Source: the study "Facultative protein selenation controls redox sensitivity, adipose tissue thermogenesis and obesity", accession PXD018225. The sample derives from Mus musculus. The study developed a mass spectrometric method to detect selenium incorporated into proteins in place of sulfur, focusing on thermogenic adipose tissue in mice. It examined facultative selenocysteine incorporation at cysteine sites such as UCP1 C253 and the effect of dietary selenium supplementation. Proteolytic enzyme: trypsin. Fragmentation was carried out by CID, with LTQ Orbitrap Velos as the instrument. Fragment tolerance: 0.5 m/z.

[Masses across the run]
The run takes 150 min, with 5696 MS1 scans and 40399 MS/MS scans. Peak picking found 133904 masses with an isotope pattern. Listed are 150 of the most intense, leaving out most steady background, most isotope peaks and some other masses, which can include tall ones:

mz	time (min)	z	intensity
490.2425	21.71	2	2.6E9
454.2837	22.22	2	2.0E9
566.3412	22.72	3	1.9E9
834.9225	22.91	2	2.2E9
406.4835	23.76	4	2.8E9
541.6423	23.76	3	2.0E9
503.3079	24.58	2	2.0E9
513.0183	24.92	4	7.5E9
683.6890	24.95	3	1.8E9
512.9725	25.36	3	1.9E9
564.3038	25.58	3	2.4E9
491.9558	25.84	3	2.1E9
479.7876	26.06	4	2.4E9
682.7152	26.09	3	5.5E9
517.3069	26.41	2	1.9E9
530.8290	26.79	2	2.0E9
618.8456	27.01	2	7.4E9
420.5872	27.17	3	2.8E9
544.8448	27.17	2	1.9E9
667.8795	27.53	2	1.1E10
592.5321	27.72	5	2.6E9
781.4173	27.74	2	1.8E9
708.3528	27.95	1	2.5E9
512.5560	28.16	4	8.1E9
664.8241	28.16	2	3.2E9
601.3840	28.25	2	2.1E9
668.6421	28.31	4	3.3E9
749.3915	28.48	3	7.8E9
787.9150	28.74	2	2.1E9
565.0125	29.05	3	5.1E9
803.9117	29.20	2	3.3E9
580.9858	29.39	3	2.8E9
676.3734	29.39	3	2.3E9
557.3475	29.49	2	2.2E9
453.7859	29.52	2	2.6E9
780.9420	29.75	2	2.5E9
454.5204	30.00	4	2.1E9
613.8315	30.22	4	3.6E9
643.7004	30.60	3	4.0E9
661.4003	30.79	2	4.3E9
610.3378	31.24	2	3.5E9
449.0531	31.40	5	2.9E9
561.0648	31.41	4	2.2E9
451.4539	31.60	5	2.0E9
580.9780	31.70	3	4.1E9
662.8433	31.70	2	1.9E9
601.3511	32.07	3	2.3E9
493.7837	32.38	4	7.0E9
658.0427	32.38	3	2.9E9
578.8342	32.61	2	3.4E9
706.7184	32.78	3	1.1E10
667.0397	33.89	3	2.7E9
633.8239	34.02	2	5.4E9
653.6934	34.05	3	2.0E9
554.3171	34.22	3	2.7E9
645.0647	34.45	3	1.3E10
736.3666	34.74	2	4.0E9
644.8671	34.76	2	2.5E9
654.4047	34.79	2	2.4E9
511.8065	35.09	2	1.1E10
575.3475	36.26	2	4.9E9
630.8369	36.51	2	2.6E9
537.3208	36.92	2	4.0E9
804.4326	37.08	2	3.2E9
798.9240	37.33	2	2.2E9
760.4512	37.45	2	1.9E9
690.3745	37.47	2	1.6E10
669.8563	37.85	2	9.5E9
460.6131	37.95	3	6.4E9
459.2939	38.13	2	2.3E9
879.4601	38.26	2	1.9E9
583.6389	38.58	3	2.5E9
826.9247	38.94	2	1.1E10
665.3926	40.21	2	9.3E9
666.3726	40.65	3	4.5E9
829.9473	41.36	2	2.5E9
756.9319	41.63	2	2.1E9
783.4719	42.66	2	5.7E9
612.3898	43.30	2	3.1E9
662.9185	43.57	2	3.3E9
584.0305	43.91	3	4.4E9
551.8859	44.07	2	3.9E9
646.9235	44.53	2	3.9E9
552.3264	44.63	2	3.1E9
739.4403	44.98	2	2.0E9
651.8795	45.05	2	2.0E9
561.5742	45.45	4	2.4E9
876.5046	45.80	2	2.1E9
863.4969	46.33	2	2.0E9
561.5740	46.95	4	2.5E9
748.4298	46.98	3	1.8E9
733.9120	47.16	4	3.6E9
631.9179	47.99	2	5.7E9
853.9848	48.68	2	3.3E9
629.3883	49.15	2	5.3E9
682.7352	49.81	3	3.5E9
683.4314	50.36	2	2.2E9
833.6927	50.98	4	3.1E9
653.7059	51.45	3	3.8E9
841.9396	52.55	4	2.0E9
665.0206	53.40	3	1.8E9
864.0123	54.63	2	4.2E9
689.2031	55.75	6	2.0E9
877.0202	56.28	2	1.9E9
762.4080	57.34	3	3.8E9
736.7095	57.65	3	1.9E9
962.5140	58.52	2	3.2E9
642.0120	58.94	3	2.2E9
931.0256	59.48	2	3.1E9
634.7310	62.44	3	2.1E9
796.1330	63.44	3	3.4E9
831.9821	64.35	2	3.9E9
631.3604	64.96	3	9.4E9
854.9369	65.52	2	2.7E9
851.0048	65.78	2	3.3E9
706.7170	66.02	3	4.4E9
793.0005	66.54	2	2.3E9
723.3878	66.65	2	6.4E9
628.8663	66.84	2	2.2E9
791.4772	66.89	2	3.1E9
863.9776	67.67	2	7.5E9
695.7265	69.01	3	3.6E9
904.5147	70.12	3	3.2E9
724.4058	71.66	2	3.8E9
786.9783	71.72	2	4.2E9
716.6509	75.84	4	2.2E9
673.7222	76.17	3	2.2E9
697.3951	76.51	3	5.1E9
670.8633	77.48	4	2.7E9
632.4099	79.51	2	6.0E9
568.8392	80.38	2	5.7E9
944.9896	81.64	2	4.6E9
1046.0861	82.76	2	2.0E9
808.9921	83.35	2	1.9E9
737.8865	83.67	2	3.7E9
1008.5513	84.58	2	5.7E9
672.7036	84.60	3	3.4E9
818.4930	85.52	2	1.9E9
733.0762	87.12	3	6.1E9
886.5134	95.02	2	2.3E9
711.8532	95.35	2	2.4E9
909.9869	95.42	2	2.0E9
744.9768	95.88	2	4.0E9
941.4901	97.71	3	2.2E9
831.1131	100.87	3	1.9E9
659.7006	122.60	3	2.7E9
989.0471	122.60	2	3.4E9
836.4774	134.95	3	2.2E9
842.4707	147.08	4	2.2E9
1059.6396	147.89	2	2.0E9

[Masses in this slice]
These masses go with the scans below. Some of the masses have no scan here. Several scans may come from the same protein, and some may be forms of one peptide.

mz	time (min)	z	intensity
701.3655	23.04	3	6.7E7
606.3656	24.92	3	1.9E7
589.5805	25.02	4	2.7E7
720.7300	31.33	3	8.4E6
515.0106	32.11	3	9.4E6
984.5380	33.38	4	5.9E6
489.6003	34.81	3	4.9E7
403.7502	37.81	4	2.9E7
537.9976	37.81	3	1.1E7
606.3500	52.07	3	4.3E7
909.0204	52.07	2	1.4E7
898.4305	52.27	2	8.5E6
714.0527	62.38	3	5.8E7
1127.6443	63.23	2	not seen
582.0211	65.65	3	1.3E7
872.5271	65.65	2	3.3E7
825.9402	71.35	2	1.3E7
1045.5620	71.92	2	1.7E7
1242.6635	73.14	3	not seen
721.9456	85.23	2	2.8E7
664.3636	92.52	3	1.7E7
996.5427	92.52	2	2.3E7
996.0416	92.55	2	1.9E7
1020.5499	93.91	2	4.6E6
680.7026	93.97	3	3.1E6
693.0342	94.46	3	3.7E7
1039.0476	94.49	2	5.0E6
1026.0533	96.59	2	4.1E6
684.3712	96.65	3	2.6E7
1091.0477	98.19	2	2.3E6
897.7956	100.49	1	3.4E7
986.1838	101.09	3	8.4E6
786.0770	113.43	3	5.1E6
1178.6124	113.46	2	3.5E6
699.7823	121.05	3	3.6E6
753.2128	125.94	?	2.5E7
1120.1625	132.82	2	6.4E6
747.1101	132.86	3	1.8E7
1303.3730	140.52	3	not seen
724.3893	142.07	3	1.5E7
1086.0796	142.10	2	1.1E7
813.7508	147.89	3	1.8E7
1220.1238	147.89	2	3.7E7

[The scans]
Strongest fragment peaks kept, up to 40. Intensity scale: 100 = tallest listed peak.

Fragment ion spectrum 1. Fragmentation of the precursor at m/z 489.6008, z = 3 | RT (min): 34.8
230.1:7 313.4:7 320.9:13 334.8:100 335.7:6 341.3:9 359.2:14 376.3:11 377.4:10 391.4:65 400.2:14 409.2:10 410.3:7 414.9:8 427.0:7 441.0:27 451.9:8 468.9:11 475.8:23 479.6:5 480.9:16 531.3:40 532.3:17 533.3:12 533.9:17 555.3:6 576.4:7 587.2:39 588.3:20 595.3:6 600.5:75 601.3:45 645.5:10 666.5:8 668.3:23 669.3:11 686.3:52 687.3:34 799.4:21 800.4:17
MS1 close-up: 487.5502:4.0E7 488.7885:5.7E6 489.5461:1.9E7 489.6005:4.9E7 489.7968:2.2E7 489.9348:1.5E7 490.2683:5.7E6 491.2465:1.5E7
Fragment ions: 359.2 is y3 +PSR; 587.2 is y4 +C[+125.0477]; 686.3 is y5 +V; 799.4 is y6 +L; 468.9 is y7++ +H; 531.3 is b3 +[+229.1629]-VAM; 668.3 is b4 +H; 334.8 is b4++; 391.4 is b5++ +L; 441.0 is b6++ +V; 341.3 is y3-H2O; 400.2 is b2 or y6++; 532.3 is b3 M+1; 588.3 is y4 M+1; 669.3 is b4 M+1
Hits:
#1 [+229.1629]-VAMHLVC[+125.0477]PSR - near certain
Source protein: Beta-1,4-glucuronyltransferase 1 (B4gat1, Q8BWP8)

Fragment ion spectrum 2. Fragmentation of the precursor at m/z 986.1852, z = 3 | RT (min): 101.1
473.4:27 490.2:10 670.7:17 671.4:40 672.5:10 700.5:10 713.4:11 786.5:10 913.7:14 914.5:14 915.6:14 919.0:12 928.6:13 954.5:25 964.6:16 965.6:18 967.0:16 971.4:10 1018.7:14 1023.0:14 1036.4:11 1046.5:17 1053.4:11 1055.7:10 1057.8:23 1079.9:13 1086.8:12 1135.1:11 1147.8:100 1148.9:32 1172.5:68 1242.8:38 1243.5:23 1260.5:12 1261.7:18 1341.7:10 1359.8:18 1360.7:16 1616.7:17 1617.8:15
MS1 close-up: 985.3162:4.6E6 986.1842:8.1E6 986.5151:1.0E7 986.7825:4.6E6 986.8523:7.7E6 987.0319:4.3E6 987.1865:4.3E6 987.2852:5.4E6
Fragment ions: 473.4 is y2 +PK[+229.1629]; 671.4 is y4 +PT; 786.5 is y5 +D; 670.7 is y11++; 490.2 is b2 +[+229.1629]-FL; 700.5 is b4 +PI; 1616.7 is b12; 1057.8 is b17++; 1242.8 is b21++; 672.5 is y4 M+1; 1617.8 is b12 M+1
Hits:
#1 [+229.1629]-FLPITTSYDYDAPISEAGDPTPK[+229.1629] - very likely
Source protein: Beta-galactosidase-1-like protein (Glb1l, Q8VC60)

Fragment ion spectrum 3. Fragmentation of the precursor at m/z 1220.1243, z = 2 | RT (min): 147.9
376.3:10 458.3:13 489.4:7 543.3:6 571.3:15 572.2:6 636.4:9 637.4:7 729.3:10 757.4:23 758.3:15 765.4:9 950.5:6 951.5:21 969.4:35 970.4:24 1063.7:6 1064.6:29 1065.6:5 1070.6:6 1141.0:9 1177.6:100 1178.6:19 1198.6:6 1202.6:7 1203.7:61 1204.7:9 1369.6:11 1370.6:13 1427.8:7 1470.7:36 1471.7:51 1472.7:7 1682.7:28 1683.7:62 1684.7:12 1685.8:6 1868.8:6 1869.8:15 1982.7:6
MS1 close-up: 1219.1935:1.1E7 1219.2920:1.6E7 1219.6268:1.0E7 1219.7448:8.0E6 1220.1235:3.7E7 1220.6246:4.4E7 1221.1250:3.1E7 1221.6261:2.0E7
Fragment ions: 1369.6 is y12; 1470.7 is y13 +T; 1682.7 is y15 +PD; 1868.8 is y16 +W; 458.3 is b1 +[+229.1629]-C[+125.0477]; 571.3 is b2 +I; 757.4 is b3 +W; 969.4 is b5 +PD; 1070.6 is b6 +T; 951.5 is b5-H2O; 543.3 is a2; 729.3 is a3; 970.4 is b5 M+1
Hits:
#1 [+229.1629]-C[+125.0477]IWPDTPLEC[+125.0477]IVSLGTGR - very likely
Source protein: Calcium-independent phospholipase A2-gamma (Pnpla8, Q8K1N1)

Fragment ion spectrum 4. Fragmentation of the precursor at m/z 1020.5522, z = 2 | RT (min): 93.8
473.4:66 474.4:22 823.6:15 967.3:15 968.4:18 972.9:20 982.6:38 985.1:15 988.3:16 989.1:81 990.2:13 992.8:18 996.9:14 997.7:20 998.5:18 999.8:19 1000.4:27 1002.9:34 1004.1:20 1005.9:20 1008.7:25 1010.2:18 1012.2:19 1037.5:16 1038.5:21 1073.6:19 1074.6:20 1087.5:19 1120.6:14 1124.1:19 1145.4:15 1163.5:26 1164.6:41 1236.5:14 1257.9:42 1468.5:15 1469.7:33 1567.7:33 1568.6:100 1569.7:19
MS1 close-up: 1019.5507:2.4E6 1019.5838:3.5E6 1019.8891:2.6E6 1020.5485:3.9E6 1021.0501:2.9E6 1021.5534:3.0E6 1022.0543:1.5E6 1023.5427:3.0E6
Fragment ions: 473.4 is y2 +PK[+229.1629]; 1073.6 is y8; 967.3 is b6; 1163.5 is b8 +PV; 1468.5 is b11 +SAF; 1567.7 is b12 +V; 1145.4 is b8-H2O; 474.4 is y2 M+1
Hits:
#1 [+229.1629]-SFTSSC[+125.0477]PVSAFVPK[+229.1629] - very likely
Source protein: Oxaloacetate tautomerase FAHD1, mitochondrial (Fahd1, Q8R0F8)

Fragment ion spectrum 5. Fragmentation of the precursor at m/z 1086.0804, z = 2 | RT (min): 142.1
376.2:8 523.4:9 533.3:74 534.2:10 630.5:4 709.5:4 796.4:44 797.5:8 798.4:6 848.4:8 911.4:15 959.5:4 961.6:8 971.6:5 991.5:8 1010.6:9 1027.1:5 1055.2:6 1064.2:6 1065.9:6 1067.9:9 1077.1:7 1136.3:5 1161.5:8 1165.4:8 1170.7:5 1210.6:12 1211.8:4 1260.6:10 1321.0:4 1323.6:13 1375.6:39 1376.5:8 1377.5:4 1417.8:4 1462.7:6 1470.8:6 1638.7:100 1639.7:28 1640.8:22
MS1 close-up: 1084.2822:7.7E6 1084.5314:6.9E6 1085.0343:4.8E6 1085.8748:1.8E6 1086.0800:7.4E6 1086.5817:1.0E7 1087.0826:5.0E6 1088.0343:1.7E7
Fragment ions: 376.2 is y1 +K[+229.1629]; 523.4 is y2 +F; 709.5 is y3 +W; 796.4 is y4 +S; 911.4 is y5 +D; 1010.6 is y6 +V; 1210.6 is y8 +EA; 1323.6 is y9 +L; 1470.8 is y10 +F; 1638.7 is y12 +PA; 533.3 is b3 +[+229.1629]-TSD; 848.4 is b6 +PAF; 961.6 is b7 +L; 1161.5 is b9 +EA; 1260.6 is b10 +V; 1375.6 is b11 +D; 1462.7 is b12 +S; 1077.1 is parent-H2O++; 534.2 is b3 M+1; 797.5 is y4 M+1; 1376.5 is b11 M+1; 1639.7 is y12 M+1
Hits:
#1 [+229.1629]-TSDPAFLEAVDSWFK[+229.1629] - near certain
Source protein: Beta-galactosidase-1-like protein (Glb1l, Q8VC60)

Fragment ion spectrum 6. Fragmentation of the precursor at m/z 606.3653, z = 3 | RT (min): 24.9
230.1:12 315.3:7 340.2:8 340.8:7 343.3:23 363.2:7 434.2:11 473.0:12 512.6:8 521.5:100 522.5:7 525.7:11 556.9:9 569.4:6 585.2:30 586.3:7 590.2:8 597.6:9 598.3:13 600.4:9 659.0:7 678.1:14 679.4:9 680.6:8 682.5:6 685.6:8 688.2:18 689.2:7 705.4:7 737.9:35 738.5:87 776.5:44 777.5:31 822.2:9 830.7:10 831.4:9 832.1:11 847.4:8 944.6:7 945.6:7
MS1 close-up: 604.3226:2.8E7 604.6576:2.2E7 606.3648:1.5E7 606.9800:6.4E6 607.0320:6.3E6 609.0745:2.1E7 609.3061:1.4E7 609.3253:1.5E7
Fragment ions: 679.4 is y6; 340.2 is y6++; 847.4 is y8 +PA; 944.6 is y9 +P; 473.0 is y9++; 521.5 is y10++ +P; 556.9 is y11++ +A; 737.9 is y15++; 343.3 is b1 +[+229.1629]-L; 705.4 is b5; 776.5 is b6 +A; 822.2 is b15++; 315.3 is a1; 600.4 is parent-H2O+++
Hits:
#1 [+229.1629]-LPPPAAPPPAPPPGRR - near certain
Source protein: FMR1 autosomal homolog 2 (Fxr2, A0A991EKZ2)

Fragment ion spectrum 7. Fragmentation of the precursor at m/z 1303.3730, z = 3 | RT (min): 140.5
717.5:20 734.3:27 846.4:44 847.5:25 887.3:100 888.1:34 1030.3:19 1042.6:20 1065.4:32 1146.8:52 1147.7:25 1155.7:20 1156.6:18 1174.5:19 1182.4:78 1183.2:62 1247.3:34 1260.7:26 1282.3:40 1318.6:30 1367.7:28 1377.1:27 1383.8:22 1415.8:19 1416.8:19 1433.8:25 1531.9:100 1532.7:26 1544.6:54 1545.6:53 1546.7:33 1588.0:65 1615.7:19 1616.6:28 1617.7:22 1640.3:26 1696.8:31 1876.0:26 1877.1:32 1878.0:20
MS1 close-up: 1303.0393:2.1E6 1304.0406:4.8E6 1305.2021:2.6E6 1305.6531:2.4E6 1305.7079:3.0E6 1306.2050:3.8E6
Fragment ions: 734.3 is y5; 1174.5 is y9; 1318.6 is y11 +GS; 1544.6 is y13 +PE; 1615.7 is y14 +A; 1377.1 is y22++; 717.5 is b5; 846.4 is b6 +E; 1042.6 is b8 +PV; 1155.7 is b9 +L; 887.3 is b12++ +FLK[+229.1629]; 1065.4 is b16++; 1146.8 is b17++ +Y; 1182.4 is b18++ +A; 1367.7 is b22++ or y22-H2O++; 1415.8 is b11 or b23++; 847.5 is b6 M+1; 1156.6 is b9 M+1; 1545.6 is y13 M+1
Hits:
#1 [+229.1629]-STVLSEPVLFLK[+229.1629]PSTAYAPEGSPVLMPAYC[+125.0477]R with an M+1 precursor - very likely
Source protein: Oxaloacetate tautomerase FAHD1, mitochondrial (Fahd1, Q8R0F8)

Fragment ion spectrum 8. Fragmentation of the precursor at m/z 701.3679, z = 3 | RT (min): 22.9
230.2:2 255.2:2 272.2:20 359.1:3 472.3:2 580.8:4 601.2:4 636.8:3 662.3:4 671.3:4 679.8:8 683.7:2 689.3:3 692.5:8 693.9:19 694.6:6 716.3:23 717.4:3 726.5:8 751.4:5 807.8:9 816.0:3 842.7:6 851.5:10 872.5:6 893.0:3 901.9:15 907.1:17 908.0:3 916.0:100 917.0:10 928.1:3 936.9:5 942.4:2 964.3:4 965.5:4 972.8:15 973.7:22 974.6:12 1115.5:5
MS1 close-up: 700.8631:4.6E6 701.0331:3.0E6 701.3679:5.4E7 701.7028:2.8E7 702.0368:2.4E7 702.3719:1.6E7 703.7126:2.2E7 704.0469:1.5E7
Fragment ions: 272.2 is y2 +PR; 942.4 is y7; 693.9 is y9++ +SK[+229.1629]; 751.4 is y10++ +D; 816.0 is y11++ +E; 872.5 is y12++ +L; 359.1 is b1 +[+229.1629]-E; 472.3 is b2 +L; 601.2 is b3 +E; 716.3 is b4 +D; 580.8 is b6++ +SK[+229.1629]; 662.3 is b7++ +Y; 726.5 is b8++ +Q; 807.8 is b9++ +Y; 851.5 is b10++ +S; 916.0 is b11++ +E; 255.2 is y2-NH3; 907.1 is b11-H2O++; 717.4 is b4 M+1
Hits:
#1 [+229.1629]-ELEDSK[+229.1629]YQYSEPR - near certain
Source protein: AMP deaminase 3 (Ampd3, O08739)

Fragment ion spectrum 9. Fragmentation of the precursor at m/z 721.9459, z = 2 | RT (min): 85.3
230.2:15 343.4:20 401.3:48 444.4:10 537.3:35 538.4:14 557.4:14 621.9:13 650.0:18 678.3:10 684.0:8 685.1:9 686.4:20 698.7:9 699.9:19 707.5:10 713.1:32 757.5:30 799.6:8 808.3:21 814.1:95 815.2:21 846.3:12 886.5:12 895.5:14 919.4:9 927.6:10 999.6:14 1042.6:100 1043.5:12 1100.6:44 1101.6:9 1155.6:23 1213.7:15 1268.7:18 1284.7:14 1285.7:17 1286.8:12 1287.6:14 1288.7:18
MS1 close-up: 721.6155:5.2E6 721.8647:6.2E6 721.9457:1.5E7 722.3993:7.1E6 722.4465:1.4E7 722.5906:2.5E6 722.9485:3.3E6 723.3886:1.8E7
Fragment ions: 401.3 is y3 +LIR; 757.5 is y6 +QID; 886.5 is y7 +E; 999.6 is y8 +L; 1100.6 is y9 +T; 343.4 is b1 +[+229.1629]-L; 444.4 is b2 +T; 557.4 is b3 +L; 686.4 is b4 +E; 927.6 is b6 +QI; 1042.6 is b7 +D; 1155.6 is b8 +L; 1268.7 is b9 +I; 713.1 is parent-H2O++; 1043.5 is b7 M+1; 1101.6 is y9 M+1
Hits:
#1 [+229.1629]-LTLEQIDLIR - near certain
Source protein: Dipeptidase 2 (Dpep2, Q8C255)

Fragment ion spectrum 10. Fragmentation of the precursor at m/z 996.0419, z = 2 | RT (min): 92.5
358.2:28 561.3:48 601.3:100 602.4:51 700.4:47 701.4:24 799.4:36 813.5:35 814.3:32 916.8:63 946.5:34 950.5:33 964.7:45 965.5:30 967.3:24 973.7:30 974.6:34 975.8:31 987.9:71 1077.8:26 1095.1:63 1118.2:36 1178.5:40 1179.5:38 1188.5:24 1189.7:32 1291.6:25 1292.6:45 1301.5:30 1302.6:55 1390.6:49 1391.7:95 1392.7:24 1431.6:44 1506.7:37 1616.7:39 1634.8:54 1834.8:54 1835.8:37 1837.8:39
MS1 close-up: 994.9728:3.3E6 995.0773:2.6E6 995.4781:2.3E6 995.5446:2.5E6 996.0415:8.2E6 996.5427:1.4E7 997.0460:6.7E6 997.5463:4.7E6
Fragment ions: 561.3 is y3 +ANK[+229.1629]; 950.5 is y6 +FLE; 1178.5 is y7 +C[+125.0477]; 1291.6 is y8 +L; 1390.6 is y9 +V; 358.2 is b1 +[+229.1629]-Q; 601.3 is b3 +QD; 700.4 is b4 +V; 813.5 is b5 +L; 1188.5 is b7 +C[+125.0477]F; 602.4 is b3 M+1; 701.4 is b4 M+1
Hits:
#1 [+229.1629]-QQDVLC[+125.0477]FLEANK[+229.1629] - near certain
Source protein: Adapter Sh3bgrl (Sh3bgrl, Q9JJU8)

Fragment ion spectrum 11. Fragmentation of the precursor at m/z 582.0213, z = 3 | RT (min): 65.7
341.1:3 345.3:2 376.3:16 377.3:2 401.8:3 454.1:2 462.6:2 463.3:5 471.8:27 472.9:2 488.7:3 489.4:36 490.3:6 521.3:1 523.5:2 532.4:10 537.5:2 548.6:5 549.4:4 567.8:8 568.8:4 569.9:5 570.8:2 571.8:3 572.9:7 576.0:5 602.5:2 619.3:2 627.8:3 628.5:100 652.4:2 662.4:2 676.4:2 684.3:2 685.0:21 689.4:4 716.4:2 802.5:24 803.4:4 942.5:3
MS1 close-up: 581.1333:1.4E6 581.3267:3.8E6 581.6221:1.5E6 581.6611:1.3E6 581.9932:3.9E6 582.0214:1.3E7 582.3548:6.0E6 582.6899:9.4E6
Fragment ions: 376.3 is y1 +K[+229.1629]; 489.4 is y2 +L; 602.5 is y3 +I; 942.5 is y6 +PEN; 471.8 is y6++; 521.3 is b2 +[+229.1629]-YQ; 689.4 is b4 +PA; 802.5 is b5 +L; 401.8 is b5++; 571.8 is b8++ +PEN; 628.5 is b9++ +I; 685.0 is b10++ +L; 619.3 is b9-H2O++; 377.3 is y1 M+1; 490.3 is y2 M+1; 803.4 is b5 M+1
Hits:
#1 [+229.1629]-YQPALPENILK[+229.1629] - near certain
Source protein: Glycoprotein-N-acetylgalactosamine 3-beta-galactosyltransferase 1 (C1galt1, Q9JJ06)

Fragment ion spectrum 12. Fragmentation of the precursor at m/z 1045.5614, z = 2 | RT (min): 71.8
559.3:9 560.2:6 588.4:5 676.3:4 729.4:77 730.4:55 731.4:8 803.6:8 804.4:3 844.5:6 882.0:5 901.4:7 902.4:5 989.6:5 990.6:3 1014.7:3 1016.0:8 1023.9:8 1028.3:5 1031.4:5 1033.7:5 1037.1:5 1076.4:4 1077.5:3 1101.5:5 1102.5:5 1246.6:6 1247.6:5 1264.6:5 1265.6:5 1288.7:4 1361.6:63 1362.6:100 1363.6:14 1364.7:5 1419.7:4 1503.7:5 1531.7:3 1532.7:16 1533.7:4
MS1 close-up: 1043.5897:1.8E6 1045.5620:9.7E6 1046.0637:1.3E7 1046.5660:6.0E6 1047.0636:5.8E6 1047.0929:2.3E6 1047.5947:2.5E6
Fragment ions: 559.3 is y5; 729.4 is y7 +GI; 844.5 is y8 +N[+0.9840]; 901.4 is y9 +G; 1014.7 is y10 +L; 1101.5 is y11 +S; 588.4 is b4; 803.6 is b6 +SQ; 989.6 is b7 +W; 1076.4 is b8 +S; 1246.6 is b10 +LG; 1361.6 is b11 +N[+0.9840]; 1531.7 is b13 +GI; 1503.7 is a13; 804.4 is b6 M+1; 990.6 is b7 M+1; 1077.5 is b8 M+1; 1247.6 is b10 M+1
Hits:
#1 [+229.1629]-GSTLSQWSLGN[+0.9840]GIPVTSR - near certain
Source protein: Endoplasmic reticulum metallopeptidase 1 (Ermp1, Q3UVK0)

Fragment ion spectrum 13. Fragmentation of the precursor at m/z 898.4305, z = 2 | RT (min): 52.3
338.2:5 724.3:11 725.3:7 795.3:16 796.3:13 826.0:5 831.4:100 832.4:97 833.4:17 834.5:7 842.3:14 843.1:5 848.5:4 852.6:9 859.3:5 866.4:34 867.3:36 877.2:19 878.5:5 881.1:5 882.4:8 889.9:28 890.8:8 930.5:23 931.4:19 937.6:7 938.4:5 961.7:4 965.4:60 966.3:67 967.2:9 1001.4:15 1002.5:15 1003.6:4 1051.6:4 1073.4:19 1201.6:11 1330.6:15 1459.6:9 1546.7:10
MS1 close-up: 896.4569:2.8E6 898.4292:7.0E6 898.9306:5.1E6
Fragment ions: 831.4 is y6; 930.5 is y7 +V; 1001.4 is y8 +A; 842.3 is y14++; 338.2 is b3 +[+42.0106]-AHS; 724.3 is b6 +EEQ; 795.3 is b7 +A; 866.4 is b8 +A; 965.4 is b9 +V; 848.5 is b8-H2O
Hits:
#1 [+42.0106]-AHSEEQAAVPC[+125.0477]AFIR - very likely
Source protein: TNF receptor-associated factor 5 (Traf5, P70191)

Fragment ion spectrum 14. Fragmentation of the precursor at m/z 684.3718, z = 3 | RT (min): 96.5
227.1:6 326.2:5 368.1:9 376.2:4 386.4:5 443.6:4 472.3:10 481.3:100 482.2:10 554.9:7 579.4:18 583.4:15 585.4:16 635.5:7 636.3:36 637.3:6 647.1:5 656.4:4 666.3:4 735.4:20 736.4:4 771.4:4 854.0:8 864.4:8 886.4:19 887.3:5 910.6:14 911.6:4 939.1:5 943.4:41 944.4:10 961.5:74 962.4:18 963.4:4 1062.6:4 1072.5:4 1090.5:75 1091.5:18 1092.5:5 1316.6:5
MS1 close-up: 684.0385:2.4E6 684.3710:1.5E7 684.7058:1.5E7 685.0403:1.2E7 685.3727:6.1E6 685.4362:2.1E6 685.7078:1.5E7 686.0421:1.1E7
Fragment ions: 482.2 is y4; 579.4 is y5 +P; 636.3 is y6 +G; 735.4 is y7 +V; 368.1 is y7++; 864.4 is y8 +E; 961.5 is y9 +P; 481.3 is y9++; 554.9 is y10++ +F; 583.4 is y11++ +G; 585.4 is b3 +[+229.1629]-LEI; 771.4 is b4 +W; 886.4 is b5 +D; 943.4 is b6 +G; 1090.5 is b7 +F; 1316.6 is b9 +PE; 854.0 is b13++; 910.6 is b14++ +I; 939.1 is b15++ +G; 1072.5 is b7-H2O; 1062.6 is a7; 472.3 is b2 or y9-H2O++; 637.3 is y6 M+1; 736.4 is y7 M+1; 887.3 is b5 M+1; 944.4 is b6 M+1; 962.4 is y9 M+1; 1091.5 is b7 M+1
Hits:
#1 [+229.1629]-LEIWDGFPEVGPHIGR - near certain
Source protein: Neuropilin-1 (Nrp1, P97333)

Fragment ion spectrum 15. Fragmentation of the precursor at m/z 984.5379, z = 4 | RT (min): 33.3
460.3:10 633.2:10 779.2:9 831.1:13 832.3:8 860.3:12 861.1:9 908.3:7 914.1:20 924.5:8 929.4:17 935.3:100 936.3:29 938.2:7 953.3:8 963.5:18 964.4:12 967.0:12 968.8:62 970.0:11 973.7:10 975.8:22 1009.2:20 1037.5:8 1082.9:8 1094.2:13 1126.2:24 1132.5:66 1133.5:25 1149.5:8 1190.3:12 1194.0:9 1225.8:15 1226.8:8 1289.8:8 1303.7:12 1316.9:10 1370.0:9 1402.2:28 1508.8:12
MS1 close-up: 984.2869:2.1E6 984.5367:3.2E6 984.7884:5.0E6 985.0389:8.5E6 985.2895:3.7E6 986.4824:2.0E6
Fragment ions: 460.3 is y3++ +WK[+229.1629]K[+229.1629]; 1149.5 is y5 +DD; 1303.7 is y7 +PG; 831.1 is y8++ +K[+229.1629]; 938.2 is y10++ +TI; 973.7 is y11++ +A; 1009.2 is y12++ +A; 1082.9 is y13++ +M[+15.9949]; 1126.2 is y14++ +S; 1190.3 is y15++ +Q; 1225.8 is y16++ +A; 1289.8 is y17++ +Q; 1402.2 is y19++ +PQ; 935.3 is y19+++; 968.8 is y20+++ +T; 633.2 is b4; 860.3 is b6 +IN; 1132.5 is b9 +NGT; 1316.9 is b21++; 1508.8 is b25++; 1133.5 is b9 M+1
Hits:
#1 [+229.1629]-NTSTINNGTPQQAQSM[+15.9949]AATIK[+229.1629]PGDDWK[+229.1629]K[+229.1629] - near certain
Source protein: Probable ATP-dependent RNA helicase DDX6 (Ddx6, P54823)

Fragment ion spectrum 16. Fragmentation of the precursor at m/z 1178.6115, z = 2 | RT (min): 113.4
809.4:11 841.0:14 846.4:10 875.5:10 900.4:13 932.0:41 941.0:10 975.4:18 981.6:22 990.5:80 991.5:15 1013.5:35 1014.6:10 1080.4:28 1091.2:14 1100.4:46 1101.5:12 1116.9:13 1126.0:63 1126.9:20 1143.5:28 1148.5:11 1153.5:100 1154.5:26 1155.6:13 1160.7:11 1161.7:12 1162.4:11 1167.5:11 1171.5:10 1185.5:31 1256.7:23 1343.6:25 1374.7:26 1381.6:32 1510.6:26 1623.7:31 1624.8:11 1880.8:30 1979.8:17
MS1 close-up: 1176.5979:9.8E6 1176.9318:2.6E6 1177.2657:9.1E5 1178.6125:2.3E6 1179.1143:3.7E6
Fragment ions: 846.4 is y9; 975.4 is y10 +E; 1185.5 is y12 +PL; 1256.7 is y13 +A; 1343.6 is y14 +S; 900.4 is b7; 1013.5 is b8 +L; 1100.4 is b9 +S; 1171.5 is b10 +A; 1381.6 is b12 +PL; 1510.6 is b13 +E; 1623.7 is b14 +L; 1880.8 is b17 +GSL; 1979.8 is b18 +V; 1167.5 is y12-H2O; 1153.5 is b10-H2O; 1143.5 is a10; 1014.6 is b8 M+1; 1101.5 is b9 M+1
Hits:
#1 [+229.1629]-GPSENGELSAPLELGSLVN[+0.9840]GVS - very likely
Source protein: FMR1 autosomal homolog 2 (Fxr2, A0A991EKZ2)

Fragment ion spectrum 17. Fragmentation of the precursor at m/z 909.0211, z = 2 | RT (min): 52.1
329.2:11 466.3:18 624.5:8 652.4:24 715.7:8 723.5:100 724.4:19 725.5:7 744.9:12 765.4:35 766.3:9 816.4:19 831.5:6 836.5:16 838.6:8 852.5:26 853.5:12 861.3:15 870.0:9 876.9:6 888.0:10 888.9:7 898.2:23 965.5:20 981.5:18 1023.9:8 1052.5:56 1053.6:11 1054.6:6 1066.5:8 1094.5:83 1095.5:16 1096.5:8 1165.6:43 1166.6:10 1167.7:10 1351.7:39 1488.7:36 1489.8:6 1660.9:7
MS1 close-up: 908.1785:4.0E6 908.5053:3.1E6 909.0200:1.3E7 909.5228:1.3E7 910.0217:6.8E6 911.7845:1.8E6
Fragment ions: 723.5 is y7; 852.5 is y8 +E; 981.5 is y9 +E; 1052.5 is y10 +A; 1165.6 is y11 +I; 1351.7 is y12 +W; 1488.7 is y13 +H; 744.9 is y13++; 329.2 is b1 +[+229.1629]-V; 466.3 is b2 +H; 652.4 is b3 +W; 765.4 is b4 +I; 836.5 is b5 +A; 965.5 is b6 +E; 1094.5 is b7 +E; 624.5 is a3; 1066.5 is a7; 724.4 is y7 M+1; 766.3 is b4 M+1; 853.5 is y8 M+1; 1053.6 is y10 M+1; 1095.5 is b7 M+1; 1166.6 is y11 M+1; 1489.8 is y13 M+1
Hits:
#1 [+229.1629]-VHWIAEEPPAALVR - near certain
Source protein: Mitochondrial tRNA-specific 2-thiouridylase 1 (Trmu, Q9DAT5)

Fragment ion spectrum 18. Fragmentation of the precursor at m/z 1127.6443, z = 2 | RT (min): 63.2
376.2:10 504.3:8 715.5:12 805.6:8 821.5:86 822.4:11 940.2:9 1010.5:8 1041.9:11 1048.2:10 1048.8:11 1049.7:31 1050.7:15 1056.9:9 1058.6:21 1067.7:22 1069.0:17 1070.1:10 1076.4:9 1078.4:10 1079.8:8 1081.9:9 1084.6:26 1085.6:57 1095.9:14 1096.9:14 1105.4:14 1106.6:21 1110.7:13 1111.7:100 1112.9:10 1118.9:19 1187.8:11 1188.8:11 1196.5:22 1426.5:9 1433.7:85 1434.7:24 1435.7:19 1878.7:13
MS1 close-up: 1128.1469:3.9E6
Fragment ions: 376.2 is y1 +K[+229.1629]; 504.3 is y2 +Q; 821.5 is y5 +GFL; 1067.7 is y7 +MD; 1196.5 is y8 +E; 1426.5 is y10 +TE; 715.5 is b2 +[+229.1629]-QK[+229.1629]; 1058.6 is b5 +ITE; 1187.8 is b6 +E; 1433.7 is b8 +MD; 940.2 is b12++ or y12-H2O++; 1118.9 is parent-H2O++; 822.4 is y5 M+1; 1188.8 is b6 M+1; 1434.7 is b8 M+1
Hits:
#1 [+229.1629]-QK[+229.1629]ITEEMDGFLQK[+229.1629] - near certain
Source protein: Phosphomannomutase 2 (Pmm2, Q9Z2M7)

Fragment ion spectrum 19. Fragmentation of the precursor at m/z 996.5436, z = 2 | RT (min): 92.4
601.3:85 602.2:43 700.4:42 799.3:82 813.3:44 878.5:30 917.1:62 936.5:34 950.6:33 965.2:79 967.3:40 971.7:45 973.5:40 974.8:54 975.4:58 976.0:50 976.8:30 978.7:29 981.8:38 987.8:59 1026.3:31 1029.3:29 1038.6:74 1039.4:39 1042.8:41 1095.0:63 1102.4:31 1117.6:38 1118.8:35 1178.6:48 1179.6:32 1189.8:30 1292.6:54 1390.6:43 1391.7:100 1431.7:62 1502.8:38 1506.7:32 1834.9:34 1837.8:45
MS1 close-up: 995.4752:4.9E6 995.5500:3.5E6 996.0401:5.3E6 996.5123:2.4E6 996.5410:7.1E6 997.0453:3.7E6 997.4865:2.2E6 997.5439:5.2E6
Fragment ions: 950.6 is y6; 1178.6 is y7 +C[+125.0477]; 1390.6 is y9 +VL; 601.3 is b3 +[+229.1629]-QQD; 700.4 is b4 +V; 813.3 is b5 +L; 602.2 is b3 M+1; 1179.6 is y7 M+1
Hits:
#1 [+229.1629]-QQDVLC[+125.0477]FLEANK[+229.1629] with an M+1 precursor - toss-up
Source protein: Adapter Sh3bgrl (Sh3bgrl, Q9JJU8), if the peptide is right

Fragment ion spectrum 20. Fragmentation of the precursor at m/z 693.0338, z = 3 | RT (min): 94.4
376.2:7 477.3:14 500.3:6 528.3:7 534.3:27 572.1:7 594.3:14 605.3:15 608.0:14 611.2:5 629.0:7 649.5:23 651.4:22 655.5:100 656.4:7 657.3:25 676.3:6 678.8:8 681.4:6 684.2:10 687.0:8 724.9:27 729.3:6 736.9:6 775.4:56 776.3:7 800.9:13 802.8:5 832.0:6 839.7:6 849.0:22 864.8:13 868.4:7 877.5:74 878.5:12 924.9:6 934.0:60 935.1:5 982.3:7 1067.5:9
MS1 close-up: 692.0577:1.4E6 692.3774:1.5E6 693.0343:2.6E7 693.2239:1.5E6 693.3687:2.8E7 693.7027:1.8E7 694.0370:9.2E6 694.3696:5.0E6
Fragment ions: 376.2 is y1 +K[+229.1629]; 477.3 is y2 +T; 605.3 is y3 +Q; 1067.5 is y6 +PC[+125.0477]H; 534.3 is y6++; 608.0 is y7++ +F; 651.4 is y8++ +S; 724.9 is y9++ +F; 775.4 is y10++ +T; 849.0 is y11++ +F; 877.5 is y12++ +G; 934.0 is y13++ +L; 655.5 is y14+++ +P; 528.3 is b5; 736.9 is b12++; 800.9 is b13++ +Q; 868.4 is y12-H2O++; 924.9 is y13-H2O++; 687.0 is parent-H2O+++
Hits:
#1 LPLGFTFSFPC[+125.0477]HQTK[+229.1629] - near certain
Source protein: Hexokinase-2 (Hk2, O08528)

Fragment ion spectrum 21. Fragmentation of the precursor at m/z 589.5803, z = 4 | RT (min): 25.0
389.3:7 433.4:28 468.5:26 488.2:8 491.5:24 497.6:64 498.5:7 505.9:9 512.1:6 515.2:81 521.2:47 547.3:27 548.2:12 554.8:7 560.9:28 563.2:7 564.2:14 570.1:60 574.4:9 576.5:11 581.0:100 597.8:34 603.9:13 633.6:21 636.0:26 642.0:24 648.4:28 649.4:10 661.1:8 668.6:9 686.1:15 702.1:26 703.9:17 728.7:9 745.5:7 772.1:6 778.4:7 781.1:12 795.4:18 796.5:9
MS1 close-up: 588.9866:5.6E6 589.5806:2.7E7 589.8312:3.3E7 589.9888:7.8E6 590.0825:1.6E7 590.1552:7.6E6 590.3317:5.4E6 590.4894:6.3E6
Fragment ions: 433.4 is y2 +GK[+229.1629]; 547.3 is y3 +N; 648.4 is y4 +T; 795.4 is y5 +F; 574.4 is y9++; 633.6 is b7++; 702.1 is b8++ +H; 745.5 is b9++ +S; 781.1 is b10++ +A; 521.2 is b10+++; 570.1 is b11+++ +F; 778.4 is y5-NH3; 772.1 is b10-H2O++; 497.6 is b9+++ or b4++; 548.2 is y3 M+1; 649.4 is y4 M+1; 796.5 is y5 M+1
Hits:
#1 [+229.1629]-K[+229.1629]EYDTIGHSAFTNGK[+229.1629] - near certain
Source protein: DnaJ homolog subfamily B member 9 (Dnajb9, Q9QYI6)

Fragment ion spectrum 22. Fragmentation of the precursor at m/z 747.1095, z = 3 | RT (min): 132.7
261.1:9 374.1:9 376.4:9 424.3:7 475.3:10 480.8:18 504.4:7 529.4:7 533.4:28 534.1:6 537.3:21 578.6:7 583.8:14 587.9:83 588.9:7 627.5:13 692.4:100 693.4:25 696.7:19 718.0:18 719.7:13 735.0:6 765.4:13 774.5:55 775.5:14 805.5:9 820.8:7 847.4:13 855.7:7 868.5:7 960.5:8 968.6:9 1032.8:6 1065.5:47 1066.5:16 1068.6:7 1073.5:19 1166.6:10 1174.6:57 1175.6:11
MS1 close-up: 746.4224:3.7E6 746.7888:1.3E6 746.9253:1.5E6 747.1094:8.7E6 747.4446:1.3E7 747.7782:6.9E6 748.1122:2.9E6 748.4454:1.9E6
Fragment ions: 692.4 is y6; 805.5 is y7 +L; 968.6 is y8 +Y; 1065.5 is y9 +P; 533.4 is y9++; 1166.6 is y10 +T; 583.8 is y10++; 696.7 is y12++ +LL; 847.4 is b6; 424.3 is b6++; 960.5 is b7 +L; 480.8 is b7++; 1073.5 is b8 +L; 537.3 is b8++; 1174.6 is b9 +T; 587.9 is b9++; 718.0 is b11++ +PY; 774.5 is b12++ +L; 578.6 is b9-H2O++; 627.5 is b10-H2O++; 765.4 is b12-H2O++; 693.4 is y6 M+1; 1066.5 is y9 M+1; 1175.6 is b9 M+1
Hits:
#1 [+229.1629]-ALSQAM[+15.9949]LLTPYLPPPLLR - very likely
Source protein: LETM1 domain-containing protein 1 (Letmd1, Q924L1)

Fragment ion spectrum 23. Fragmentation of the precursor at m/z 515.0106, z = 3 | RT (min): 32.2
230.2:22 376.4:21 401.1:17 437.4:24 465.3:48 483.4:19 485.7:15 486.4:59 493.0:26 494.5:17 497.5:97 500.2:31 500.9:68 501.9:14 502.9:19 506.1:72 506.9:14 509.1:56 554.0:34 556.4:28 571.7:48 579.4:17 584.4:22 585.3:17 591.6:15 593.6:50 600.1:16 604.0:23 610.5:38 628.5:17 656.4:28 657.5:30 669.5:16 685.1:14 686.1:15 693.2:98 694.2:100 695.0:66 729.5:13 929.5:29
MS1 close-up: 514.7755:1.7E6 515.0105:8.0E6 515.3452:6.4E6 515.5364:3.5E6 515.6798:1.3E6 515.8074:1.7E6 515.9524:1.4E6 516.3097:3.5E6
Fragment ions: 376.4 is y1 +K[+229.1629]; 494.5 is y6++; 579.4 is y8++ +VA; 556.4 is b4; 669.5 is b5 +L; 584.4 is b9++; 729.5 is y4-NH3; 497.5 is b8-H2O++; 509.1 is parent-H2O+++
Hits:
#1 [+229.1629]-GVVALQTLRK[+229.1629] - very likely
Source protein: Calcium-independent phospholipase A2-gamma (Pnpla8, Q8K1N1)

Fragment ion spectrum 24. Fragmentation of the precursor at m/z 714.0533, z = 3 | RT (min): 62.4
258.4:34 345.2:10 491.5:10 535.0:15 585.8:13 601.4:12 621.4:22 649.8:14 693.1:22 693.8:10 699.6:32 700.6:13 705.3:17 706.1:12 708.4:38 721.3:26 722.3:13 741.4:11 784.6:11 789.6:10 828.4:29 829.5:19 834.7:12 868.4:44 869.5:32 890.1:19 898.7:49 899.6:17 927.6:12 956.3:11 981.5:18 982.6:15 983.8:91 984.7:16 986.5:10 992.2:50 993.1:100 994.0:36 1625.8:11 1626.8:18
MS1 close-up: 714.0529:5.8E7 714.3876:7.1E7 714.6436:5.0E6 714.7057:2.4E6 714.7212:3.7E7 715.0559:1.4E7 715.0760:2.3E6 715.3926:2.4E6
Fragment ions: 258.4 is y4++; 834.7 is y14++; 898.7 is y15++ +Q; 345.2 is b1 +[+229.1629]-D; 721.3 is b4 +QTF; 868.4 is b5 +F; 981.5 is b6 +L; 491.5 is b6++; 535.0 is b7++ +S; 1625.8 is b12; 983.8 is b15++ +ALR; 741.4 is y6-NH3; 828.4 is y7-NH3; 708.4 is parent-H2O+++; 722.3 is b4 M+1; 829.5 is y7-NH3 M+1; 869.5 is b5 M+1
Hits:
#1 [+229.1629]-DQTFFLSQVSQDALRR - very likely
Source protein: Mitochondrial tRNA-specific 2-thiouridylase 1 (Trmu, Q9DAT5)

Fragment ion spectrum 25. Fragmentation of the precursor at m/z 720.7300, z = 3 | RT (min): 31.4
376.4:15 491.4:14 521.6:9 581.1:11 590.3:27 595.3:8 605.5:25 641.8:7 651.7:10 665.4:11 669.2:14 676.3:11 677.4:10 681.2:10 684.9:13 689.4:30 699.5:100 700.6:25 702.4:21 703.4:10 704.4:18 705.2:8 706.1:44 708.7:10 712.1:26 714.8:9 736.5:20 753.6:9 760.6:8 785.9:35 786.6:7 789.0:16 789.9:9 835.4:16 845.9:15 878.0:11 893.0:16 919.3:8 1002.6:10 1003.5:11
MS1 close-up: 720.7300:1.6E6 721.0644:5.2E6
Fragment ions: 376.4 is y1 +K[+229.1629]; 491.4 is y2 +D; 590.3 is y3 +V; 689.4 is y4 +V; 760.6 is y5 +A; 665.4 is b10++; 736.5 is b12++ +AA; 785.9 is b13++ +V; 835.4 is b14++ +V; 893.0 is b15++ +D; 714.8 is parent-H2O+++
Hits:
#1 [+229.1629]-RAAQLC[+125.0477]GAGM[+15.9949]AAVVDK[+229.1629] - very likely
Source protein: Hexokinase-2 (Hk2, O08528)

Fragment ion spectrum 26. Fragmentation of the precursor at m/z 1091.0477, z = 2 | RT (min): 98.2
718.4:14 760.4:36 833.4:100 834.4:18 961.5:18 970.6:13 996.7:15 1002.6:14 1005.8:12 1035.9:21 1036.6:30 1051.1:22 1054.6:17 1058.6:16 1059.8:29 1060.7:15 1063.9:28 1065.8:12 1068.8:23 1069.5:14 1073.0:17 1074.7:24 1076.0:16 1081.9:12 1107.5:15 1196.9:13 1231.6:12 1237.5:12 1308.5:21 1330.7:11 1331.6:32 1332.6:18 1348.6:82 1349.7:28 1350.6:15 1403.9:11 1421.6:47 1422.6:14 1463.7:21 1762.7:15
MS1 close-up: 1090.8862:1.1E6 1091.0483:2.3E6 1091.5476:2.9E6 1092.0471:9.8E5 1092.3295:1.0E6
Fragment ions: 760.4 is y6; 1107.5 is y9 +YAI; 1348.6 is y11 +QI; 1463.7 is y12 +N[+0.9840]; 718.4 is b4; 833.4 is b5 +N[+0.9840]; 961.5 is b6 +Q; 1074.7 is b7 +I; 1237.5 is b8 +Y; 1308.5 is b9 +A; 1421.6 is b10 +I; 1762.7 is b13 +PED; 1330.7 is y11-H2O; 1331.6 is y11-NH3; 1081.9 is parent-H2O++; 834.4 is b5 M+1; 1332.6 is y11-NH3 M+1; 1349.7 is y11 M+1; 1422.6 is b10 M+1
Hits:
#1 [+229.1629]-VEMEN[+0.9840]QIYAIPEDIMR - near certain
Source protein: Hexokinase-2 (Hk2, O08528)

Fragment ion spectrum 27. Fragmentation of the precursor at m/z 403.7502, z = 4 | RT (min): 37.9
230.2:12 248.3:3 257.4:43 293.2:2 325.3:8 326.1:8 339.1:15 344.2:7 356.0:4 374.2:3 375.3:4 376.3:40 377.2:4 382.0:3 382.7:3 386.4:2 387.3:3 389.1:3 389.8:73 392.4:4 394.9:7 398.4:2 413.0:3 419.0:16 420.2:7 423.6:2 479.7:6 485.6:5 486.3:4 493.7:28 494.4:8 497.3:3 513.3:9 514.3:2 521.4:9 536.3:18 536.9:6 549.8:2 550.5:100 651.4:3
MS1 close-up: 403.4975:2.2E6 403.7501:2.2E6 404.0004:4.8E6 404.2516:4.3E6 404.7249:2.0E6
Fragment ions: 376.3 is y1 +K[+229.1629]; 513.3 is y2 +H; 257.4 is y2++; 387.3 is y4++ +FL; 344.2 is b1 +[+229.1629]-N; 493.7 is b6++; 550.5 is b7++ +L; 536.3 is b3-H2O; 377.2 is y1 M+1; 514.3 is y2 M+1
Hits:
#1 [+229.1629]-NPLREFLHK[+229.1629] - near certain
Source protein: AMP deaminase 3 (Ampd3, O08739)

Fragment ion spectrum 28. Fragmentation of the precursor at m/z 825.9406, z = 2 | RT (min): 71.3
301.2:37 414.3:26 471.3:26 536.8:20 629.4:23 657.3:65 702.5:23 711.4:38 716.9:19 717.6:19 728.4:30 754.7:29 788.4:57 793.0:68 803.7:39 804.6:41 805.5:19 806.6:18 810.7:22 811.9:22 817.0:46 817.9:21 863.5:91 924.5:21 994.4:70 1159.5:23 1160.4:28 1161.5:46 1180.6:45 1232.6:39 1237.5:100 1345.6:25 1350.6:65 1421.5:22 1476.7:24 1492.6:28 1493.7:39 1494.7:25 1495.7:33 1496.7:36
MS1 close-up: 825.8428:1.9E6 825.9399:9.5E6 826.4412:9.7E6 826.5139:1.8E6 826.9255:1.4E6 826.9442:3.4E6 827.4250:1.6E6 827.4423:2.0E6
Fragment ions: 863.5 is y9; 994.4 is y10 +M; 1180.6 is y11 +W; 1237.5 is y12 +G; 1350.6 is y13 +L; 301.2 is b1 +[+229.1629]-A; 414.3 is b2 +L; 471.3 is b3 +G; 657.3 is b4 +W; 788.4 is b5 +M; 1161.5 is b10; 1232.6 is b11 +A; 1345.6 is b12 +L; 1476.7 is b13 +M; 629.4 is a4; 817.0 is parent-H2O++
Hits:
#1 [+229.1629]-ALGWMGSTGAALMR - near certain
Source protein: Cytoplasmic 60S subunit biogenesis factor ZNF622 (Znf622, Q91VY9)

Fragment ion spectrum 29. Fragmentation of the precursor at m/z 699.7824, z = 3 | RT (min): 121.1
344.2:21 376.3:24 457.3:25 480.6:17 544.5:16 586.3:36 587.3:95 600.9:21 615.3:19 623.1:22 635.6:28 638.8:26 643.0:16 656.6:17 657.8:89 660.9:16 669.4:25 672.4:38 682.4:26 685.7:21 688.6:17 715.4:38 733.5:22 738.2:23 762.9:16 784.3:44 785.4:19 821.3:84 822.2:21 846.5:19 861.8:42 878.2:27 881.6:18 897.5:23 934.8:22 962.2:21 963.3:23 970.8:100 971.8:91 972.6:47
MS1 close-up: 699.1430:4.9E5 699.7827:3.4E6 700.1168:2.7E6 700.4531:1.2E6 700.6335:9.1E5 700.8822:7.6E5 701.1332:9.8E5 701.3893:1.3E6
Fragment ions: 376.3 is y1 +K[+229.1629]; 733.5 is y2 +K[+229.1629]; 846.5 is y3 +L; 480.6 is y4++ +L; 544.5 is y5++ +Q; 600.9 is y6++ +L; 657.8 is y7++ +L; 715.4 is y8++ +D; 821.3 is y10++ +PD; 344.2 is b1 +[+229.1629]-N; 457.3 is b2 +L; 669.4 is b4 +PD; 784.3 is b5 +D; 897.5 is b6 +L; 861.8 is b11++; 785.4 is b5 M+1
Hits:
#1 [+229.1629]-NLPDDLLQLLK[+229.1629]K[+229.1629] - very likely
#2 [+229.1629]-NIPDDILQLLK[+229.1629]K[+229.1629] - long shot
Source protein: Dipeptidase 2 (Dpep2, Q8C255) (or a close relative)

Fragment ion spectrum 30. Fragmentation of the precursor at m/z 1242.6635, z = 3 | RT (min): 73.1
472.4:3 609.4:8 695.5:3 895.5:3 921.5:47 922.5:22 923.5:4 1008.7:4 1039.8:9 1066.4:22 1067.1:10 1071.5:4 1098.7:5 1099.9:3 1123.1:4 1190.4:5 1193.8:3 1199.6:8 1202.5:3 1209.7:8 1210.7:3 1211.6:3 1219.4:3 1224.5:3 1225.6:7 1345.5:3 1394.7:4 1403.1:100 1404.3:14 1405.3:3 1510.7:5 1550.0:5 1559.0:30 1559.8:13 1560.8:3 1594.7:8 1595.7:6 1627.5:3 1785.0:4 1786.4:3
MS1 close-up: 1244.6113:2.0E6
Fragment ions: 695.5 is y4; 921.5 is y6 +PE; 1594.7 is y11; 1209.7 is y19++; 1559.0 is y23++; 1039.8 is y23+++; 1627.5 is y24++ +H; 1123.1 is y25+++ +I; 472.4 is b2 +[+229.1629]-EI; 609.4 is b3 +H; 895.5 is b12++; 1008.7 is b14++ +PE; 1190.4 is b17++ +DTF; 1345.5 is b19++ +YF; 1403.1 is b20++ +D; 1550.0 is y23-H2O++; 922.5 is y6 M+1; 1595.7 is y11 M+1
Hits:
#1 [+229.1629]-EIHPPFK[+229.1629]PATGRPEDTFYFDPEFTAK[+229.1629] with an M+1 precursor - very likely
Source protein: Ribosomal protein S6 kinase alpha-3 (Rps6ka3, P18654)

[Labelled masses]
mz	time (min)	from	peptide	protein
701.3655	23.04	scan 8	[+229.1629]-ELEDSK[+229.1629]YQYSEPR	Ampd3
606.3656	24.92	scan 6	[+229.1629]-LPPPAAPPPAPPPGRR	Fxr2
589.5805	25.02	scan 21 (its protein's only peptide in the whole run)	[+229.1629]-K[+229.1629]EYDTIGHSAFTNGK[+229.1629]	Dnajb9 (rests on one peptide)
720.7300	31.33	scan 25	[+229.1629]-RAAQLC[+125.0477]GAGM[+15.9949]AAVVDK[+229.1629]	Hk2
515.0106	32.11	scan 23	[+229.1629]-GVVALQTLRK[+229.1629]	Pnpla8
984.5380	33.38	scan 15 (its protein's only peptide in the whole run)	[+229.1629]-NTSTINNGTPQQAQSM[+15.9949]AATIK[+229.1629]PGDDWK[+229.1629]K[+229.1629]	Ddx6 (rests on one peptide)
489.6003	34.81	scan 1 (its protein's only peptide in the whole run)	[+229.1629]-VAMHLVC[+125.0477]PSR	B4gat1 (rests on one peptide)
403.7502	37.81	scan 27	[+229.1629]-NPLREFLHK[+229.1629]	Ampd3
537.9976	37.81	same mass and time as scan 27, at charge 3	[+229.1629]-NPLREFLHK[+229.1629]	Ampd3
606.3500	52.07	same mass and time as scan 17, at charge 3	[+229.1629]-VHWIAEEPPAALVR	Trmu
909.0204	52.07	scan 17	[+229.1629]-VHWIAEEPPAALVR	Trmu
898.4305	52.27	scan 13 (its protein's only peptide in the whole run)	[+42.0106]-AHSEEQAAVPC[+125.0477]AFIR	Traf5 (rests on one peptide)
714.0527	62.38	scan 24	[+229.1629]-DQTFFLSQVSQDALRR	Trmu
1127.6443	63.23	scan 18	[+229.1629]-QK[+229.1629]ITEEMDGFLQK[+229.1629]	Pmm2
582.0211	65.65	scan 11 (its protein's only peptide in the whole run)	[+229.1629]-YQPALPENILK[+229.1629]	C1galt1 (rests on one peptide)
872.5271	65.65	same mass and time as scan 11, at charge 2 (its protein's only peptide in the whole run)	[+229.1629]-YQPALPENILK[+229.1629]	C1galt1 (rests on one peptide)
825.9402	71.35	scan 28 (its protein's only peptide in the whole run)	[+229.1629]-ALGWMGSTGAALMR	Znf622 (rests on one peptide)
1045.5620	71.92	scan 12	[+229.1629]-GSTLSQWSLGN[+0.9840]GIPVTSR	Ermp1
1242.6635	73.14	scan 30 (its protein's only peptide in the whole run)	[+229.1629]-EIHPPFK[+229.1629]PATGRPEDTFYFDPEFTAK[+229.1629] with an M+1 precursor	Rps6ka3 (rests on one peptide)
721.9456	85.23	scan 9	[+229.1629]-LTLEQIDLIR	Dpep2
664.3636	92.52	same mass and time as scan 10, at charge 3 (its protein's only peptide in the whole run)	[+229.1629]-QQDVLC[+125.0477]FLEANK[+229.1629]	Sh3bgrl (rests on one peptide)
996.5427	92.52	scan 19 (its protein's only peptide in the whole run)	[+229.1629]-QQDVLC[+125.0477]FLEANK[+229.1629] with an M+1 precursor (uncertain)	Sh3bgrl, if the peptide is right (rests on one peptide)
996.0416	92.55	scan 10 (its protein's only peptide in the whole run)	[+229.1629]-QQDVLC[+125.0477]FLEANK[+229.1629]	Sh3bgrl (rests on one peptide)
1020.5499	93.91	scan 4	[+229.1629]-SFTSSC[+125.0477]PVSAFVPK[+229.1629]	Fahd1
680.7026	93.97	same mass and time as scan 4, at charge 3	[+229.1629]-SFTSSC[+125.0477]PVSAFVPK[+229.1629]	Fahd1
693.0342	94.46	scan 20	LPLGFTFSFPC[+125.0477]HQTK[+229.1629]	Hk2
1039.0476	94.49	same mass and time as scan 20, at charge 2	LPLGFTFSFPC[+125.0477]HQTK[+229.1629]	Hk2
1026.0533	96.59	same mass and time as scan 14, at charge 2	[+229.1629]-LEIWDGFPEVGPHIGR	Nrp1
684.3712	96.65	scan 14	[+229.1629]-LEIWDGFPEVGPHIGR	Nrp1
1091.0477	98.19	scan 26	[+229.1629]-VEMEN[+0.9840]QIYAIPEDIMR	Hk2
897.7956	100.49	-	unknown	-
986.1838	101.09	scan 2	[+229.1629]-FLPITTSYDYDAPISEAGDPTPK[+229.1629]	Glb1l
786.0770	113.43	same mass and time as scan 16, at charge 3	[+229.1629]-GPSENGELSAPLELGSLVN[+0.9840]GVS	Fxr2
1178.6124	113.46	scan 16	[+229.1629]-GPSENGELSAPLELGSLVN[+0.9840]GVS	Fxr2
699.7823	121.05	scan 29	[+229.1629]-NLPDDLLQLLK[+229.1629]K[+229.1629]	Dpep2 (or a close relative)
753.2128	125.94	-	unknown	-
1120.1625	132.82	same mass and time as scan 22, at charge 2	[+229.1629]-ALSQAM[+15.9949]LLTPYLPPPLLR	Letmd1
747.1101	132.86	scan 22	[+229.1629]-ALSQAM[+15.9949]LLTPYLPPPLLR	Letmd1
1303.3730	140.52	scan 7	[+229.1629]-STVLSEPVLFLK[+229.1629]PSTAYAPEGSPVLMPAYC[+125.0477]R with an M+1 precursor	Fahd1
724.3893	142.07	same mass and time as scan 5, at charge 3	[+229.1629]-TSDPAFLEAVDSWFK[+229.1629]	Glb1l
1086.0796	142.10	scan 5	[+229.1629]-TSDPAFLEAVDSWFK[+229.1629]	Glb1l
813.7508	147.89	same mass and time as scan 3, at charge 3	[+229.1629]-C[+125.0477]IWPDTPLEC[+125.0477]IVSLGTGR	Pnpla8
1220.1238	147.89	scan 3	[+229.1629]-C[+125.0477]IWPDTPLEC[+125.0477]IVSLGTGR	Pnpla8

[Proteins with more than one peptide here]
- Scans 2 and 5: 2 peptides of Beta-galactosidase-1-like protein (Glb1l, Q8VC60). These scans cover residues 143-157 and 318-340 of its 646 residues.
- Scans 3 and 23: 2 peptides of Calcium-independent phospholipase A2-gamma (Pnpla8, Q8K1N1). These scans cover residues 448-457 and 639-656 of its 776 residues.
- Scans 4 and 7: 2 peptides of Oxaloacetate tautomerase FAHD1, mitochondrial (Fahd1, Q8R0F8). These scans cover residues 33-63 and 121-134 of its 221 residues.
- Scans 6 and 16: 2 peptides of FMR1 autosomal homolog 2 (Fxr2, A0A991EKZ2). These scans cover residues 35-50 and 728-749 of its 749 residues.
- Scans 8 and 27: 2 peptides of AMP deaminase 3 (Ampd3, O08739). These scans cover residues 426-438 and 645-653 of its 766 residues.
- Scans 9 and 29: 2 peptides of Dipeptidase 2 (Dpep2, Q8C255). These scans cover residues 150-159 and 296-307 of its 478 residues. 1 of the peptides could also come from a close relative.
- Scans 17 and 24: 2 peptides of Mitochondrial tRNA-specific 2-thiouridylase 1 (Trmu, Q9DAT5). These scans cover residues 172-187 and 310-323 of its 417 residues.
- Scans 20, 25 and 26: 3 peptides of Hexokinase-2 (Hk2, O08528). These scans cover residues 105-120, 148-162 and 829-844 of its 917 residues.